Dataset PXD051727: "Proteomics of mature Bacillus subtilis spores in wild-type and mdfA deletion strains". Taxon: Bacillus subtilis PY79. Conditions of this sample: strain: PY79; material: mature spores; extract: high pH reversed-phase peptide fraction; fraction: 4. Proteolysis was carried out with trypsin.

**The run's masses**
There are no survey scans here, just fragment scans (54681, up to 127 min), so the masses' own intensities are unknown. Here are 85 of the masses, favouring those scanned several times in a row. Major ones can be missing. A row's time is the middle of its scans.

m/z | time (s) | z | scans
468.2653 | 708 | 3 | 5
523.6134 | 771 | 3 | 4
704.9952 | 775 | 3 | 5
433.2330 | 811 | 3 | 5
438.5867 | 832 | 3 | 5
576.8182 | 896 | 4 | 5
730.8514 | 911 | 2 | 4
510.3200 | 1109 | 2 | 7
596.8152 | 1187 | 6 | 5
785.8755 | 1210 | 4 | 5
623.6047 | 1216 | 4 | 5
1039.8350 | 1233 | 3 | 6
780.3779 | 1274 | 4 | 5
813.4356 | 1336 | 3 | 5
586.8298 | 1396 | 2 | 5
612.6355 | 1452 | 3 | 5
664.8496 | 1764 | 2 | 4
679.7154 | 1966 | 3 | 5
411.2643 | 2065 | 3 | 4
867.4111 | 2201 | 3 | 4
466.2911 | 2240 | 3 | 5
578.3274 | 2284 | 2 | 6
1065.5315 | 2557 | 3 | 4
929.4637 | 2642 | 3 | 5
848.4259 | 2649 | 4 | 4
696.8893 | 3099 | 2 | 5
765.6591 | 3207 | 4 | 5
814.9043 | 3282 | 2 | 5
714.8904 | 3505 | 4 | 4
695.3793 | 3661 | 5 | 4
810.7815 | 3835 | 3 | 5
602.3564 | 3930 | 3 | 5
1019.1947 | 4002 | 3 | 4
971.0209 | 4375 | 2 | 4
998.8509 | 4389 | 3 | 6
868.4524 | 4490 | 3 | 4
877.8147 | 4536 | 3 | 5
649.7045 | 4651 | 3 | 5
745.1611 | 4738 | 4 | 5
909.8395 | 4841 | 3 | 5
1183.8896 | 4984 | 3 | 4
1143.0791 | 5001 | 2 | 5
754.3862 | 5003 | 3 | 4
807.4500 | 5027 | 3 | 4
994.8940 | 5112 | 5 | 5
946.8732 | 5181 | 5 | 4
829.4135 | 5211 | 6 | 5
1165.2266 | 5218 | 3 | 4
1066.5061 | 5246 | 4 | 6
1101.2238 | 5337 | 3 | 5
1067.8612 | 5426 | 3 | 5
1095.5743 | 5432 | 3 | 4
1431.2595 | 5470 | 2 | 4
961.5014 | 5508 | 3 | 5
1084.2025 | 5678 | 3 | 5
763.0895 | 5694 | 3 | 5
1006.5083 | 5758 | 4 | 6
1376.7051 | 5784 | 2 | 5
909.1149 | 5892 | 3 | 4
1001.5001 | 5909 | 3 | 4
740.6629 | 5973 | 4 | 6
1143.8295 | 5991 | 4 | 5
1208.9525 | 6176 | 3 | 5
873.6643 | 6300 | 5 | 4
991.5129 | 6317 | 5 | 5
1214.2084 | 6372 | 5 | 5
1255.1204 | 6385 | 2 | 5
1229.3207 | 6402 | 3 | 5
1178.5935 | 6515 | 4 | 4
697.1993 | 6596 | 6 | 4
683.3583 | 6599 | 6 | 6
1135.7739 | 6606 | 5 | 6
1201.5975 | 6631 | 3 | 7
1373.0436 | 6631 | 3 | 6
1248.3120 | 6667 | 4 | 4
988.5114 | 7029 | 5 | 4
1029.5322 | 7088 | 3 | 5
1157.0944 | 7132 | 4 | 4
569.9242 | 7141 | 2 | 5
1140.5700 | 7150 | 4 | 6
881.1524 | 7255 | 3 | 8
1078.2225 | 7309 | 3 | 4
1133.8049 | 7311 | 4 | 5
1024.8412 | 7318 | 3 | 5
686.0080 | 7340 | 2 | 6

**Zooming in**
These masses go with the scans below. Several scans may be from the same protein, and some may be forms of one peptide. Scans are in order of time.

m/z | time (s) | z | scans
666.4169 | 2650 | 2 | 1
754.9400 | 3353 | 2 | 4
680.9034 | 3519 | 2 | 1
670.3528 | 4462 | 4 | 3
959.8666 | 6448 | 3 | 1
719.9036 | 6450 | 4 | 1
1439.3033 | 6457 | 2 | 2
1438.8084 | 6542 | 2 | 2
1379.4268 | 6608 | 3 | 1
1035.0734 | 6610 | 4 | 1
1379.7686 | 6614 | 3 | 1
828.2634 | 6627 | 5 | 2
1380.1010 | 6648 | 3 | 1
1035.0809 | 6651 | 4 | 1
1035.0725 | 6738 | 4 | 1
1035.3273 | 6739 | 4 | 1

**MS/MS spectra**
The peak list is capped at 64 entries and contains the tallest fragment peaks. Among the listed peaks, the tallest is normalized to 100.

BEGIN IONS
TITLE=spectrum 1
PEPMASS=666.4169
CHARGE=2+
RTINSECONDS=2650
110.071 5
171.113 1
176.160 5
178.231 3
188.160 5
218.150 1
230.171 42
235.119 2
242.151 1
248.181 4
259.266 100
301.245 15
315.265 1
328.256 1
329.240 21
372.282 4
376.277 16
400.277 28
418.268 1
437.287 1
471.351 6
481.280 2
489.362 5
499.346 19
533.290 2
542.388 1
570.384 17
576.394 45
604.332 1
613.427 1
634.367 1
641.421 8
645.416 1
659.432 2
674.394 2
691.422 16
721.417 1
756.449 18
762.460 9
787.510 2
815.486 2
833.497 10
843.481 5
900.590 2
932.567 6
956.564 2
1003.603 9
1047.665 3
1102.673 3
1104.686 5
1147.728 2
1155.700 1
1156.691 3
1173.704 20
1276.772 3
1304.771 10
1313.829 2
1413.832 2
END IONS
Peak labels:
y1: 376.277
y2: 489.362
y3: 576.394
y5: 833.497
y6: 932.567
y7: 1003.603
b1: 329.240
b2: 400.277
b3: 499.346
b5: 756.449
b6: 843.481
b7: 956.564
y5-H2O: 815.486
a1: 301.245
a2: 372.282
a3: 471.351
int. AV: 171.113
cleaved tag: 230.171
Assignment: [TMT6plex]-VAVEQSLK[TMT6plex]
Estimated confidence: 0.98
From: Polyketide synthase PksL (pksL, Q05470)

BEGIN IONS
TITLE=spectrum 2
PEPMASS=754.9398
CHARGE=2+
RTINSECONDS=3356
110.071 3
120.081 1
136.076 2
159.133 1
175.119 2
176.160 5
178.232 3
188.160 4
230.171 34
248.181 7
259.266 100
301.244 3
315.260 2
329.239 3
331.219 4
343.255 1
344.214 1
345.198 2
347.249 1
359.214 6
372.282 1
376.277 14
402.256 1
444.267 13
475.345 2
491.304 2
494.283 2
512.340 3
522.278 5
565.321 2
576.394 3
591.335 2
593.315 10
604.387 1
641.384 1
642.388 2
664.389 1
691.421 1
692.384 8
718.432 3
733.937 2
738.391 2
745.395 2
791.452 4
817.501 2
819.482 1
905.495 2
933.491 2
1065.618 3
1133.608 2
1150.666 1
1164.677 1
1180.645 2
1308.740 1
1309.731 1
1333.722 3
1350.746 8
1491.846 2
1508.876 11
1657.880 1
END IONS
Peak labels:
y1: 376.277
y2: 491.304
y3: 604.387
y4: 718.432
y5: 817.501
y8: 1150.666
b1: 359.214
b2: 522.278
b3: 593.315
b4: 692.384
b5: 791.452
b6: 905.495
b8: 1133.608
a1: 331.219
a2: 494.283
a3: 565.321
a4: 664.389
p: 1508.876
immonium Y: 136.076
cleaved tag: 230.171
Assignment: [TMT6plex]-EYAVVNLDK[TMT6plex]
Estimated confidence: 0.99
From: Large ribosomal subunit protein uL15 (rplO, P19946)

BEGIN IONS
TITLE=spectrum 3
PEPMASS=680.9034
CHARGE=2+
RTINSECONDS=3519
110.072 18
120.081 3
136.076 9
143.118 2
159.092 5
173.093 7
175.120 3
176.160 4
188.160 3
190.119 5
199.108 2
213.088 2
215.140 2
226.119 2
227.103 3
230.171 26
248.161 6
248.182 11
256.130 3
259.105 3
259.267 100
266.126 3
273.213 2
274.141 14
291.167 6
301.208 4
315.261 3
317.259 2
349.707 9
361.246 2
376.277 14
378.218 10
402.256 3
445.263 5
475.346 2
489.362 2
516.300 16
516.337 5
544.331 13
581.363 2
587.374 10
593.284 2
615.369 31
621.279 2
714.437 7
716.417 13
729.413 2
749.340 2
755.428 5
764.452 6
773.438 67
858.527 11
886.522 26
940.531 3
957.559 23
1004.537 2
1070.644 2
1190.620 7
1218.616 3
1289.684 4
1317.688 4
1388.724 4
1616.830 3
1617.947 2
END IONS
Peak labels:
y1: 376.277
y3: 587.374
y4: 716.417
b2: 402.256
y4-H2O^2: 349.707
y6-H2O: 940.531
cleaved tag: 230.171
Assignment: [TMT6plex]-TAELENPK[TMT6plex] with an M+1 precursor
Estimated confidence: 0.50
Lower-ranked matches: anything else (confidence 0.50)
From: Polyketide synthase PksL (pksL, Q05470), if the peptide is right

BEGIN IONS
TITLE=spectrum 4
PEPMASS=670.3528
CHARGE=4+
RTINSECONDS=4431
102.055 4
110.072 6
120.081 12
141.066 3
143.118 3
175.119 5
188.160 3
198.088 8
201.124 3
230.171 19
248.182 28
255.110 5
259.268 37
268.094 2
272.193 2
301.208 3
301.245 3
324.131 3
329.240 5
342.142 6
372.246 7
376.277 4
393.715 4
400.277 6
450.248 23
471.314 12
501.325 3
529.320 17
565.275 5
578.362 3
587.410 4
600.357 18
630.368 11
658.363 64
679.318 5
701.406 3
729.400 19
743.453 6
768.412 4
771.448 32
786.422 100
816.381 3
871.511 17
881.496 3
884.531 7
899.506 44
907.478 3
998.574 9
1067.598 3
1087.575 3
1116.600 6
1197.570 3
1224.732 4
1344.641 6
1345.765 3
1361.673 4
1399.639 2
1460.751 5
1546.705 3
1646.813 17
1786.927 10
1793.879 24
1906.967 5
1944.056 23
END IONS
Peak labels: no assignments
Assignment: unidentified

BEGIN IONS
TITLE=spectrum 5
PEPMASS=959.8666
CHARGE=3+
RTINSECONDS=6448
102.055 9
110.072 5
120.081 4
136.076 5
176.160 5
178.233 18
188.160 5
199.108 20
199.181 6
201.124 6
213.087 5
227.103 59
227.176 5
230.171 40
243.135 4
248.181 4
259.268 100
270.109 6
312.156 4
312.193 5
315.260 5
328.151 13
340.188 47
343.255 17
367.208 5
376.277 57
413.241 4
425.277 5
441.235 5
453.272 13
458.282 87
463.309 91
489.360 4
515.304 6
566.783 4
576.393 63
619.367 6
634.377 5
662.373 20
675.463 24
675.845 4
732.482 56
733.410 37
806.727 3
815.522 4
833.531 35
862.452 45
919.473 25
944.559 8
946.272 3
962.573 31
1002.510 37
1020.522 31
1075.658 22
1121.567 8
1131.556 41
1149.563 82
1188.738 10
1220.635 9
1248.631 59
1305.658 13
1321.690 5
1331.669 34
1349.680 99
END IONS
Peak labels:
y1: 376.277
y2: 463.309
y3: 576.393
y4: 675.463
y5: 732.482
y6: 833.531
y7: 962.573
y8: 1075.658
y9: 1188.738
b1: 343.255
b2: 458.282
b3: 515.304
b4: 662.373
b5: 733.410
b6: 862.452
b7: 919.473
b8: 1020.522
b9: 1149.563
b10: 1248.631
b11: 1349.680
y6-H2O: 815.522
y7-H2O: 944.559
b8-H2O: 1002.510
b9-H2O: 1131.556
b11-H2O: 1331.669
a1: 315.260
a4: 634.377
a9: 1121.567
a10: 1220.635
a11: 1321.690
int. TP: 199.108
int. LL-CO: 199.181
int. VT: 201.124
int. PE: 227.103
int. LL: 227.176
int. EL: 243.135
int. TPE: 328.151
int. PEL: 340.188
int. TPEL: 441.235
int. PELL: 453.272
immonium E: 102.055
immonium F: 120.081
cleaved tag: 230.171
Assignment: [TMT6plex]-LN[Deamidated]GFAEGTEVTPELLLETGVISK[TMT6plex] with an M+1 precursor
Estimated confidence: 0.90
From: Large ribosomal subunit protein uL15 (rplO, P19946)

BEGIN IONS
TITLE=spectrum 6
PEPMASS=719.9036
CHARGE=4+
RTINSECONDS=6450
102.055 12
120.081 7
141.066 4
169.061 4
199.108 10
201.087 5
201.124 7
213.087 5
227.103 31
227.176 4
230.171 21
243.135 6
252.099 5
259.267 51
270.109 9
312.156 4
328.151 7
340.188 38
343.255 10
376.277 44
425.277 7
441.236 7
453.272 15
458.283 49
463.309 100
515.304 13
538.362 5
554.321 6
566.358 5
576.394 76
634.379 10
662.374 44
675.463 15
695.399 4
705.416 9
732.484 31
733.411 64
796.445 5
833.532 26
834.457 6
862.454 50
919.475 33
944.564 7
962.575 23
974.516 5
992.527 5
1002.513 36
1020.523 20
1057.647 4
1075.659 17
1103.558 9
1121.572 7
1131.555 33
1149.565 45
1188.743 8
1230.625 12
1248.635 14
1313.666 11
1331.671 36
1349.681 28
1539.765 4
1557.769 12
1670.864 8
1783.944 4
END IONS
Peak labels:
y1: 376.277
y2: 463.309
y3: 576.394
y4: 675.463
y5: 732.484
y6: 833.532
y7: 962.575
y8: 1075.659
y9: 1188.743
b1: 343.255
b2: 458.283
b3: 515.304
b4: 662.374
b5: 733.411
b6: 862.454
b7: 919.475
b8: 1020.523
b9: 1149.565
b10: 1248.635
b11: 1349.681
y7-H2O: 944.564
y8-H2O: 1057.647
b8-H2O: 1002.513
b9-H2O: 1131.555
b10-H2O: 1230.625
b11-H2O: 1331.671
b13-H2O: 1557.769
b14-H2O: 1670.864
b15-H2O: 1783.944
a4: 634.379
a5: 705.416
a6: 834.457
a8: 992.527
a9: 1121.572
int. TP: 199.108
int. AE: 201.087
int. VT: 201.124
int. PE: 227.103
int. LL: 227.176
int. EL: 243.135
int. TPE: 328.151
int. PEL: 340.188
int. TPEL: 441.236
int. PELL: 453.272
int. PELLL: 566.358
int. PELLLE: 695.399
immonium E: 102.055
immonium F: 120.081
cleaved tag: 230.171
Assignment: [TMT6plex]-LN[Deamidated]GFAEGTEVTPELLLETGVISK[TMT6plex]
Estimated confidence: 0.99
From: Large ribosomal subunit protein uL15 (rplO, P19946)

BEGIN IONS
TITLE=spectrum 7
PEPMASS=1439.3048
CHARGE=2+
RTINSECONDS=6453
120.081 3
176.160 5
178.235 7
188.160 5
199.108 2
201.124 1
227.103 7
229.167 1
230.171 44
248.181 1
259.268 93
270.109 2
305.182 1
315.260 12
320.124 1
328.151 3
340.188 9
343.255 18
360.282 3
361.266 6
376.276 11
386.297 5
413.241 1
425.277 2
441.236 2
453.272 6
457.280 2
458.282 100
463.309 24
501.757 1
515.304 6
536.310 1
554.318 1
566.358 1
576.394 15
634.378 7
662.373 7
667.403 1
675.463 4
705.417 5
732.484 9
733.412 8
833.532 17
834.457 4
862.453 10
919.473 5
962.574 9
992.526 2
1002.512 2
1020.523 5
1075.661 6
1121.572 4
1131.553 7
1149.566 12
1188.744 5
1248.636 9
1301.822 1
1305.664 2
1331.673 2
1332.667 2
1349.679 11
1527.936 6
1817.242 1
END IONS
Peak labels:
y1: 376.276
y2: 463.309
y3: 576.394
y4: 675.463
y5: 732.484
y6: 833.532
y7: 962.574
y8: 1075.661
y9: 1188.744
y10: 1301.822
y12: 1527.936
b1: 343.255
b2: 458.282
b3: 515.304
b4: 662.373
b5: 733.412
b6: 862.453
b7: 919.473
b8: 1020.523
b9: 1149.566
b10: 1248.636
b11: 1349.679
b8-H2O: 1002.512
b9-H2O: 1131.553
b11-H2O: 1331.673
b11-NH3: 1332.667
a1: 315.260
a4: 634.378
a5: 705.417
a6: 834.457
a8: 992.526
a9: 1121.572
int. TP: 199.108
int. VT: 201.124
int. PE: 227.103
int. N[Deamidated]GF: 320.124
int. TPE: 328.151
int. PEL: 340.188
int. TPEL: 441.236
int. PELL: 453.272
int. PELLL: 566.358
immonium F: 120.081
cleaved tag: 230.171
Assignment: [TMT6plex]-LN[Deamidated]GFAEGTEVTPELLLETGVISK[TMT6plex] with an M+1 precursor
Estimated confidence: 0.90
From: Large ribosomal subunit protein uL15 (rplO, P19946)

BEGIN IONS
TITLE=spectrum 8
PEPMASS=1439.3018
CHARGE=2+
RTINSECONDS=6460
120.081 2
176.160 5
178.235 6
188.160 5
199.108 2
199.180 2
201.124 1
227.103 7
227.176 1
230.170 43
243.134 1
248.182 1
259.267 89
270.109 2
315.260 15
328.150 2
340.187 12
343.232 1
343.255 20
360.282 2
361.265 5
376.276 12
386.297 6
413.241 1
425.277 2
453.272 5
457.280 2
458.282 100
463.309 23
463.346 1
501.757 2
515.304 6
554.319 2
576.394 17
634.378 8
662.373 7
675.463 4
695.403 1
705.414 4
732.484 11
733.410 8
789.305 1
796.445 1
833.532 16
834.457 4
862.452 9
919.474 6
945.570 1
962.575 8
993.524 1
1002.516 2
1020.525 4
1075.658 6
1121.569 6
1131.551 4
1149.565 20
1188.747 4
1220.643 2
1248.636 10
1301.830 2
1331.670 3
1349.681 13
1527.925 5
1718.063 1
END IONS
Peak labels:
y1: 376.276
y2: 463.309
y3: 576.394
y4: 675.463
y5: 732.484
y6: 833.532
y7: 962.575
y8: 1075.658
y9: 1188.747
y10: 1301.830
y12: 1527.925
b1: 343.255
b2: 458.282
b3: 515.304
b4: 662.373
b5: 733.410
b6: 862.452
b7: 919.474
b8: 1020.525
b9: 1149.565
b10: 1248.636
b11: 1349.681
b8-H2O: 1002.516
b9-H2O: 1131.551
b11-H2O: 1331.670
a1: 315.260
a4: 634.378
a5: 705.414
a6: 834.457
a9: 1121.569
a10: 1220.643
int. TP: 199.108
int. LL-CO: 199.180
int. VT: 201.124
int. PE: 227.103
int. LL: 227.176
int. EL: 243.134
int. TPE: 328.150
int. PEL: 340.187
int. PELL: 453.272
int. PELLLE: 695.403
immonium F: 120.081
cleaved tag: 230.170
Assignment: [TMT6plex]-LN[Deamidated]GFAEGTEVTPELLLETGVISK[TMT6plex] with an M+1 precursor
Estimated confidence: 0.90
From: Large ribosomal subunit protein uL15 (rplO, P19946)

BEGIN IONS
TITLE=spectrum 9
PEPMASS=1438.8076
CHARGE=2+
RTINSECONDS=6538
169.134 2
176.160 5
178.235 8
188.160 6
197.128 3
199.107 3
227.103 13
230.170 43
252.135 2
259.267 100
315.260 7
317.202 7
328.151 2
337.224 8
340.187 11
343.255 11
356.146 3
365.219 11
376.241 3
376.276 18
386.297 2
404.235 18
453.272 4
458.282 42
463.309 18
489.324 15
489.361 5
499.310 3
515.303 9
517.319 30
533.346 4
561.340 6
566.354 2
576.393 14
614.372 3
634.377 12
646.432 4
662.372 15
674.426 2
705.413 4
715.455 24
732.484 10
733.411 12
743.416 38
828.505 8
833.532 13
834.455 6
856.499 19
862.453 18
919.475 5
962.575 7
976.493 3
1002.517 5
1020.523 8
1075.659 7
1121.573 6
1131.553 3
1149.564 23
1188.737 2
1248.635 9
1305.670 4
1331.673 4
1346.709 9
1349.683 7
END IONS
The same neutral mass as scan 6, in a different charge state. The peaks in common include scan 6's y1, y2, y3, y5, y6, y7, y8 and y9.
Peak labels:
y1: 376.276
y2: 463.309
y3: 576.393
y5: 732.484
y6: 833.532
y7: 962.575
y8: 1075.659
y9: 1188.737
b1: 343.255
b2: 458.282
b3: 515.303
b4: 662.372
b5: 733.411
b6: 862.453
b7: 919.475
b8: 1020.523
b9: 1149.564
b10: 1248.635
b11: 1349.683
y5-NH3: 715.455
b8-H2O: 1002.517
b9-H2O: 1131.553
b11-H2O: 1331.673
a1: 315.260
a4: 634.377
a5: 705.413
a6: 834.455
a9: 1121.573
int. TP: 199.107
int. PE: 227.103
int. TPE: 328.151
int. PEL: 340.187
int. PELL: 453.272
int. PELLL: 566.354
cleaved tag: 230.170
Assignment: [TMT6plex]-LN[Deamidated]GFAEGTEVTPELLLETGVISK[TMT6plex]
Estimated confidence: 0.99
From: Large ribosomal subunit protein uL15 (rplO, P19946)

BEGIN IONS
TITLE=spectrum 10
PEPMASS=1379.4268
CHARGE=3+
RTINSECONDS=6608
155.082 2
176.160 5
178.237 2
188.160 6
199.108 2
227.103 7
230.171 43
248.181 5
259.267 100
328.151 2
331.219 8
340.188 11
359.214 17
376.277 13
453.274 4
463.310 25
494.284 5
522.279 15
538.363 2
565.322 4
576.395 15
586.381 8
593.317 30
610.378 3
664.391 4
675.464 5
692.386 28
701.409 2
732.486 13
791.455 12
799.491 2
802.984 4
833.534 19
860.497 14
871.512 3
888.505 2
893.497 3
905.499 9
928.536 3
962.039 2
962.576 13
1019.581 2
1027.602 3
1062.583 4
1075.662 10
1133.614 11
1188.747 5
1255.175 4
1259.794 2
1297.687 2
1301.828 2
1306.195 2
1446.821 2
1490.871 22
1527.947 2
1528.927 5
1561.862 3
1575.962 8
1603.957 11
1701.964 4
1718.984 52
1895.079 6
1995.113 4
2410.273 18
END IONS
Compared with scan 2, the neutral mass is about 2627.39 Da heavier. The peaks in common include scan 2's b1, b2, b3, b4, b5, b6, b8 and y1.
Peak labels:
y1: 376.277
y2: 463.310
y3: 576.395
y4: 675.464
y5: 732.486
y6: 833.534
y7: 962.576
y8: 1075.662
y9: 1188.747
y10: 1301.828
b1: 359.214
b2: 522.279
b3: 593.317
b4: 692.386
b5: 791.455
b6: 905.499
b8: 1133.614
b9: 1490.871
b10: 1603.957
a1: 331.219
a2: 494.284
a3: 565.322
a4: 664.391
a10: 1575.962
int. TP: 199.108
int. PE: 227.103
int. TPE: 328.151
int. PEL: 340.188
int. PELL: 453.274
int. LDK[TMT6plex]: 586.381
cleaved tag: 230.171
Assignment: [TMT6plex]-EYAVVNLDK[TMT6plex]LNGFAEGTEVTPELLLETGVISK[TMT6plex]
Estimated confidence: 0.90
From: Large ribosomal subunit protein uL15 (rplO, P19946)

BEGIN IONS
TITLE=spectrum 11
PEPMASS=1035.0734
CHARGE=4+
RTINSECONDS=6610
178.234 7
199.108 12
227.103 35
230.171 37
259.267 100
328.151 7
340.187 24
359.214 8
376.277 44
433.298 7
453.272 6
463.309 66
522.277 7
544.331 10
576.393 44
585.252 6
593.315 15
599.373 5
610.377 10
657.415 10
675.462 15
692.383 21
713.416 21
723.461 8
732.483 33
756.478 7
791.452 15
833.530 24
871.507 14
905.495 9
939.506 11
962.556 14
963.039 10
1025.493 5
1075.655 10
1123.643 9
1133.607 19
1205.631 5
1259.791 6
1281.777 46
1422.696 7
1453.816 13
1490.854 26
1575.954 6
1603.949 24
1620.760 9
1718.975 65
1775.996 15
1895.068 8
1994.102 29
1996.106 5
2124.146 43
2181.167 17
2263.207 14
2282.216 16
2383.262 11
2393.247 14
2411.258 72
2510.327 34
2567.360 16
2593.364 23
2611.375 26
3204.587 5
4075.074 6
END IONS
Against scan 10, the neutral mass is about 1.01 Da heavier. Shared peaks include scan 10's b10, y1, y2, y3, y4, y5, y6 and y8.
Peak labels:
y1: 376.277
y2: 463.309
y3: 576.393
y4: 675.462
y5: 732.483
y6: 833.530
y8: 1075.655
b1: 359.214
b2: 522.277
b3: 593.315
b4: 692.383
b5: 791.452
b6: 905.495
b8: 1133.607
b9: 1490.854
b10: 1603.949
b11: 1718.975
b12: 1775.996
b14: 1994.102
b18^2: 1205.631
b17-H2O: 2263.207
b18-NH3: 2393.247
b20-NH3: 2593.364
a10: 1575.954
int. TP: 199.108
int. PE: 227.103
int. TPE: 328.151
int. PEL: 340.187
int. PELL: 453.272
cleaved tag: 230.171
Assignment: [TMT6plex]-EYAVVNLDK[TMT6plex]LN[Deamidated]GFAEGTEVTPELLLETGVISK[TMT6plex]
Estimated confidence: 0.98
From: Large ribosomal subunit protein uL15 (rplO, P19946)

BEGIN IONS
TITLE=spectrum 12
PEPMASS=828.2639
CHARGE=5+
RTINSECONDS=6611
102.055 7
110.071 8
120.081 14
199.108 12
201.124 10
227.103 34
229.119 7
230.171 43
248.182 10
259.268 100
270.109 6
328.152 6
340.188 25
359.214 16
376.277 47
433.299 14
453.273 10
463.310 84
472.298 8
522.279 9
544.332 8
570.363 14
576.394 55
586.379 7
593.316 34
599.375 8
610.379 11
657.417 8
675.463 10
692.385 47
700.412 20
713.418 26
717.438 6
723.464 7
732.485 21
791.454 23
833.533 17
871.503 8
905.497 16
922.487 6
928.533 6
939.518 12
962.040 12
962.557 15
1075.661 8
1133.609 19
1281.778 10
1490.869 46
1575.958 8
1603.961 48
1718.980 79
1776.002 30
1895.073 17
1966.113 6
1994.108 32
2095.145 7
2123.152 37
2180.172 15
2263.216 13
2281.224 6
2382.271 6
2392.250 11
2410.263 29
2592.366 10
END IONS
Same neutral mass as scan 11, in a different charge state and at about the same time. Recurring here: scan 11's b14, y1, y2, y3, y4, y5, y6 and y8.
Peak labels:
y1: 376.277
y2: 463.310
y3: 576.394
y4: 675.463
y5: 732.485
y6: 833.533
y8: 1075.661
b1: 359.214
b2: 522.279
b3: 593.316
b4: 692.385
b5: 791.454
b6: 905.497
b8: 1133.609
b9: 1490.869
b10: 1603.961
b11: 1718.980
b12: 1776.002
b13^2: 962.040
b14: 1994.108
b15: 2123.152
b16: 2180.172
b17: 2281.224
b18: 2410.263
b17-H2O: 2263.216
b18-H2O: 2392.250
b20-H2O: 2592.366
a10: 1575.958
a14: 1966.113
a15: 2095.145
a18: 2382.271
int. TP: 199.108
int. VT: 201.124
int. PE: 227.103
int. LD: 229.119
int. TPE: 328.152
int. PEL: 340.188
int. PELL: 453.273
int. LDK[TMT6plex]: 586.379
immonium E: 102.055
immonium F: 120.081
cleaved tag: 230.171
Assignment: [TMT6plex]-EYAVVNLDK[TMT6plex]LN[Deamidated]GFAEGTEVTPELLLETGVISK[TMT6plex]
Estimated confidence: 0.95
From: Large ribosomal subunit protein uL15 (rplO, P19946)

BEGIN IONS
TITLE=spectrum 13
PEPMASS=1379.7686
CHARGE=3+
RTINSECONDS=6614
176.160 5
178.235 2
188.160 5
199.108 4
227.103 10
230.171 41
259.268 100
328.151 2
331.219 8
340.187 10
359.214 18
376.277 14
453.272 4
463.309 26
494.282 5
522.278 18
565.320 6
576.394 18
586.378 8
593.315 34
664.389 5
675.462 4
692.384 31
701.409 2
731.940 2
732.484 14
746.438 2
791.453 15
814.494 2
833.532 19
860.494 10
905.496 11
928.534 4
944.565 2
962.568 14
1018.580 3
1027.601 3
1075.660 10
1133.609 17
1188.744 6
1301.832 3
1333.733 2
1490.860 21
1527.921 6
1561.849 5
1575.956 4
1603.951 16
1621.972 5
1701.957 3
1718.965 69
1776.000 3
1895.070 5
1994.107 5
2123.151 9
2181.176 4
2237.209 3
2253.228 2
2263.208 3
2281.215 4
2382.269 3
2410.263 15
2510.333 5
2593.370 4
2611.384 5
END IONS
Same neutral mass as scan 12, at another charge and at about the same time. The peaks in common include scan 12's b18, y1, y2, y3, y4, y5, y6 and y8.
Peak labels:
y1: 376.277
y2: 463.309
y3: 576.394
y4: 675.462
y5: 732.484
y6: 833.532
y7: 962.568
y8: 1075.660
y9: 1188.744
y10: 1301.832
y12: 1527.921
b1: 359.214
b2: 522.278
b3: 593.315
b4: 692.384
b5: 791.453
b6: 905.496
b7: 1018.580
b8: 1133.609
b9: 1490.860
b10: 1603.951
b11: 1718.965
b12: 1776.000
b14: 1994.107
b15: 2123.151
b17: 2281.215
b18: 2410.263
y7-H2O: 944.565
b11-NH3: 1701.957
b17-H2O: 2263.208
b20-NH3: 2593.370
a1: 331.219
a2: 494.282
a3: 565.320
a4: 664.389
a10: 1575.956
a17: 2253.228
a18: 2382.269
int. TP: 199.108
int. PE: 227.103
int. TPE: 328.151
int. PEL: 340.187
int. PELL: 453.272
int. LDK[TMT6plex]: 586.378
int. DK[TMT6plex]LN[Deamidated]: 701.409
cleaved tag: 230.171
Assignment: [TMT6plex]-EYAVVNLDK[TMT6plex]LN[Deamidated]GFAEGTEVTPELLLETGVISK[TMT6plex]
Estimated confidence: 0.98
From: Large ribosomal subunit protein uL15 (rplO, P19946)

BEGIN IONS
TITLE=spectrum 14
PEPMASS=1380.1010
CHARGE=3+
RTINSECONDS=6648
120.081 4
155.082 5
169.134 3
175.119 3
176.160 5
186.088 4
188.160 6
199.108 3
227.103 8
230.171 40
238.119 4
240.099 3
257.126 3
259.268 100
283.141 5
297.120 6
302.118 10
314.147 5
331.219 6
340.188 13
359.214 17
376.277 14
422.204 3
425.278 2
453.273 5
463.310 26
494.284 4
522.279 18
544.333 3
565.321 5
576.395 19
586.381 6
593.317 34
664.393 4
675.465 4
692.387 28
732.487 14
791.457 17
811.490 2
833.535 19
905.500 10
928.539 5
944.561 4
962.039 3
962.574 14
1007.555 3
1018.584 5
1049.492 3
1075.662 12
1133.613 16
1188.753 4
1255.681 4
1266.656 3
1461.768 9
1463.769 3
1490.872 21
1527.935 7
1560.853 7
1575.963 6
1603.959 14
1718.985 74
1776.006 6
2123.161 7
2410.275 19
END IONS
Peak labels:
y1: 376.277
y2: 463.310
y3: 576.395
y4: 675.465
y5: 732.487
y6: 833.535
y7: 962.574
y8: 1075.662
y9: 1188.753
y12: 1527.935
b1: 359.214
b2: 522.279
b3: 593.317
b4: 692.387
b5: 791.457
b6: 905.500
b7: 1018.584
b8: 1133.613
b9: 1490.872
b10: 1603.959
b11: 1718.985
b12: 1776.006
b13^2: 962.039
b15: 2123.161
b18: 2410.275
y7-H2O: 944.561
a1: 331.219
a2: 494.284
a3: 565.321
a4: 664.393
a10: 1575.963
int. TP: 199.108
int. PE: 227.103
int. PEL: 340.188
int. PELL: 453.273
int. LDK[TMT6plex]: 586.381
immonium F: 120.081
cleaved tag: 230.171
Assignment: [TMT6plex]-EYAVVNLDK[TMT6plex]LN[Deamidated]GFAEGTEVTPELLLETGVISK[TMT6plex] with an M+1 precursor
Estimated confidence: 0.90
From: Large ribosomal subunit protein uL15 (rplO, P19946)

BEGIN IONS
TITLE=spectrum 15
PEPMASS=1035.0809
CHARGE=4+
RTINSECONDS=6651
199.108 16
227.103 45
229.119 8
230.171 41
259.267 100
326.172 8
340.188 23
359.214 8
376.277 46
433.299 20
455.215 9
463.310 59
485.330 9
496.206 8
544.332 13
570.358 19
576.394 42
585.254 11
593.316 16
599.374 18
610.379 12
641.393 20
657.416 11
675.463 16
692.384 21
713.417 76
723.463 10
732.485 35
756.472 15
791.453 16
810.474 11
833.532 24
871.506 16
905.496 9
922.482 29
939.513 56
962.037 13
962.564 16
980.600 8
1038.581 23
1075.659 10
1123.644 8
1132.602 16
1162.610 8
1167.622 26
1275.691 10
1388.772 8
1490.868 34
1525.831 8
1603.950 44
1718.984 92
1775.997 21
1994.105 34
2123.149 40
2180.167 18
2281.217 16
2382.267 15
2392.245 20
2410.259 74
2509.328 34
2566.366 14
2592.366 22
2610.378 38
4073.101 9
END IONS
Same neutral mass as scan 13, in a different charge state. The peaks in common include that scan's b18, y1, y2, y3, y4, y5, y6 and y8.
Peak labels:
y1: 376.277
y2: 463.310
y3: 576.394
y4: 675.463
y5: 732.485
y6: 833.532
y8: 1075.659
b1: 359.214
b3: 593.316
b4: 692.384
b5: 791.453
b6: 905.496
b9: 1490.868
b10: 1603.950
b11: 1718.984
b12: 1775.997
b13^2: 962.037
b14: 1994.105
b15: 2123.149
b16: 2180.167
b17: 2281.217
b18: 2410.259
b19: 2509.328
b20: 2610.378
b17-NH3^2: 1132.602
b18-H2O: 2392.245
b20-H2O: 2592.366
a18: 2382.267
int. TP: 199.108
int. PE: 227.103
int. LD: 229.119
int. PEL: 340.188
cleaved tag: 230.171
Assignment: [TMT6plex]-EYAVVNLDK[TMT6plex]LN[Deamidated]GFAEGTEVTPELLLETGVISK[TMT6plex]
Estimated confidence: 0.95
From: Large ribosomal subunit protein uL15 (rplO, P19946)

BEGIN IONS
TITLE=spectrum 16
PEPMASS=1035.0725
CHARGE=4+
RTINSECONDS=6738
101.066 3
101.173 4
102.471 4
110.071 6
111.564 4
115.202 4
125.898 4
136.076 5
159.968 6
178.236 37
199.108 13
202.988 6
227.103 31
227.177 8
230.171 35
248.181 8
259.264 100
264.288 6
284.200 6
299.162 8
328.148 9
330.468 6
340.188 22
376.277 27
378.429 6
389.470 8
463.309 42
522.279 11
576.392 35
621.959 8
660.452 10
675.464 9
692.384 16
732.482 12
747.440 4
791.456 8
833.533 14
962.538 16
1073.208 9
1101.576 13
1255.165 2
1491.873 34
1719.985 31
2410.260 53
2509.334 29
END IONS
The same precursor as scan 11, but 2 min later. Shared peaks include scan 11's b4, b5, y1, y2, y3, y4, y5 and y6.
Peak labels:
y1: 376.277
y2: 463.309
y3: 576.392
y4: 675.464
y5: 732.482
y6: 833.533
b2: 522.279
b4: 692.384
b5: 791.456
b18: 2410.260
b19: 2509.334
b19^2: 1255.165
int. TPE: 328.148
int. PEL: 340.188
immonium Y: 136.076
cleaved tag: 230.171
Assignment: [TMT6plex]-EYAVVNLDK[TMT6plex]LN[Deamidated]GFAEGTEVTPELLLETGVISK[TMT6plex]
Estimated confidence: 0.65
Lower-ranked matches: [TMT6plex]-EYAVVN[Deamidated]LDK[TMT6plex]LNGFAEGTEVTPELLLETGVISK[TMT6plex] (confidence 0.20); anything else (confidence 0.15)
The peaks do not settle the modification site.
From: Large ribosomal subunit protein uL15 (rplO, P19946)

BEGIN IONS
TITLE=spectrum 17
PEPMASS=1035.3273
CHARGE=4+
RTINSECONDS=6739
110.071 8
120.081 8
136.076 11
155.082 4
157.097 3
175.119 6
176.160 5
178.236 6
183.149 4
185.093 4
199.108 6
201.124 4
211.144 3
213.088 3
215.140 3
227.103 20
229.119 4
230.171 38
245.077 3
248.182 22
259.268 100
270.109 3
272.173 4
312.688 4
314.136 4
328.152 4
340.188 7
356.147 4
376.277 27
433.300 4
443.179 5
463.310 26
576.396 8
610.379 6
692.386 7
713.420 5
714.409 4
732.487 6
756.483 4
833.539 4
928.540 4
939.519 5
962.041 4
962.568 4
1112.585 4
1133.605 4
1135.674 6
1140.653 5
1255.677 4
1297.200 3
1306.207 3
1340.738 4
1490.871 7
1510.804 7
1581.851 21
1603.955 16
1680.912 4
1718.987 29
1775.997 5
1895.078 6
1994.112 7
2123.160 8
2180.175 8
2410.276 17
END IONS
Peak labels:
y1: 376.277
y2: 463.310
y3: 576.396
y5: 732.487
y6: 833.539
b4: 692.386
b8: 1133.605
b9: 1490.871
b10: 1603.955
b11: 1718.987
b12: 1775.997
b13^2: 962.041
b14: 1994.112
b15: 2123.160
b16: 2180.175
b18: 2410.276
int. TPE: 328.152
int. PEL: 340.188
immonium F: 120.081
immonium Y: 136.076
cleaved tag: 230.171
Assignment: [TMT6plex]-EYAVVNLDK[TMT6plex]LN[Deamidated]GFAEGTEVTPELLLETGVISK[TMT6plex] with an M+1 precursor
Estimated confidence: 0.90
From: Large ribosomal subunit protein uL15 (rplO, P19946)

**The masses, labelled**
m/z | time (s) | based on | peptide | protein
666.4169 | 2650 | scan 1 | [TMT6plex]-VAVEQSLK[TMT6plex] | pksL
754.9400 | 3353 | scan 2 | [TMT6plex]-EYAVVNLDK[TMT6plex] | rplO
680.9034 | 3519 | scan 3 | [TMT6plex]-TAELENPK[TMT6plex] with an M+1 precursor (uncertain) | pksL, if the peptide is right
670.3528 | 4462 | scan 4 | unlabelled | -
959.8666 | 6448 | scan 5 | [TMT6plex]-LN[Deamidated]GFAEGTEVTPELLLETGVISK[TMT6plex] with an M+1 precursor | rplO
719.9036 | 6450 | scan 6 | [TMT6plex]-LN[Deamidated]GFAEGTEVTPELLLETGVISK[TMT6plex] | rplO
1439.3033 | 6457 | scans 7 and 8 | [TMT6plex]-LN[Deamidated]GFAEGTEVTPELLLETGVISK[TMT6plex] with an M+1 precursor | rplO
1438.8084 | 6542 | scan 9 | [TMT6plex]-LN[Deamidated]GFAEGTEVTPELLLETGVISK[TMT6plex] | rplO
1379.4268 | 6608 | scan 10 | [TMT6plex]-EYAVVNLDK[TMT6plex]LNGFAEGTEVTPELLLETGVISK[TMT6plex] | rplO
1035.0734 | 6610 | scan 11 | [TMT6plex]-EYAVVNLDK[TMT6plex]LN[Deamidated]GFAEGTEVTPELLLETGVISK[TMT6plex] | rplO
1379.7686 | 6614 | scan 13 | [TMT6plex]-EYAVVNLDK[TMT6plex]LN[Deamidated]GFAEGTEVTPELLLETGVISK[TMT6plex] | rplO
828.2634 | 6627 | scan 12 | [TMT6plex]-EYAVVNLDK[TMT6plex]LN[Deamidated]GFAEGTEVTPELLLETGVISK[TMT6plex] | rplO
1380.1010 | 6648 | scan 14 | [TMT6plex]-EYAVVNLDK[TMT6plex]LN[Deamidated]GFAEGTEVTPELLLETGVISK[TMT6plex] with an M+1 precursor | rplO
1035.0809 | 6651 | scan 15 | [TMT6plex]-EYAVVNLDK[TMT6plex]LN[Deamidated]GFAEGTEVTPELLLETGVISK[TMT6plex] | rplO
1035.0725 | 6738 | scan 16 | [TMT6plex]-EYAVVNLDK[TMT6plex]LN[Deamidated]GFAEGTEVTPELLLETGVISK[TMT6plex] (site uncertain) | rplO
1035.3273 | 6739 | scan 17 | [TMT6plex]-EYAVVNLDK[TMT6plex]LN[Deamidated]GFAEGTEVTPELLLETGVISK[TMT6plex] with an M+1 precursor | rplO

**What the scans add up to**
- Scans 2, 5, 6, 7, 8, 9, 10, 11, 12, 13, 14, 15, 16 and 17: 3 peptides of Large ribosomal subunit protein uL15 (rplO, P19946). These scans cover residues 73-104 of its 146 residues.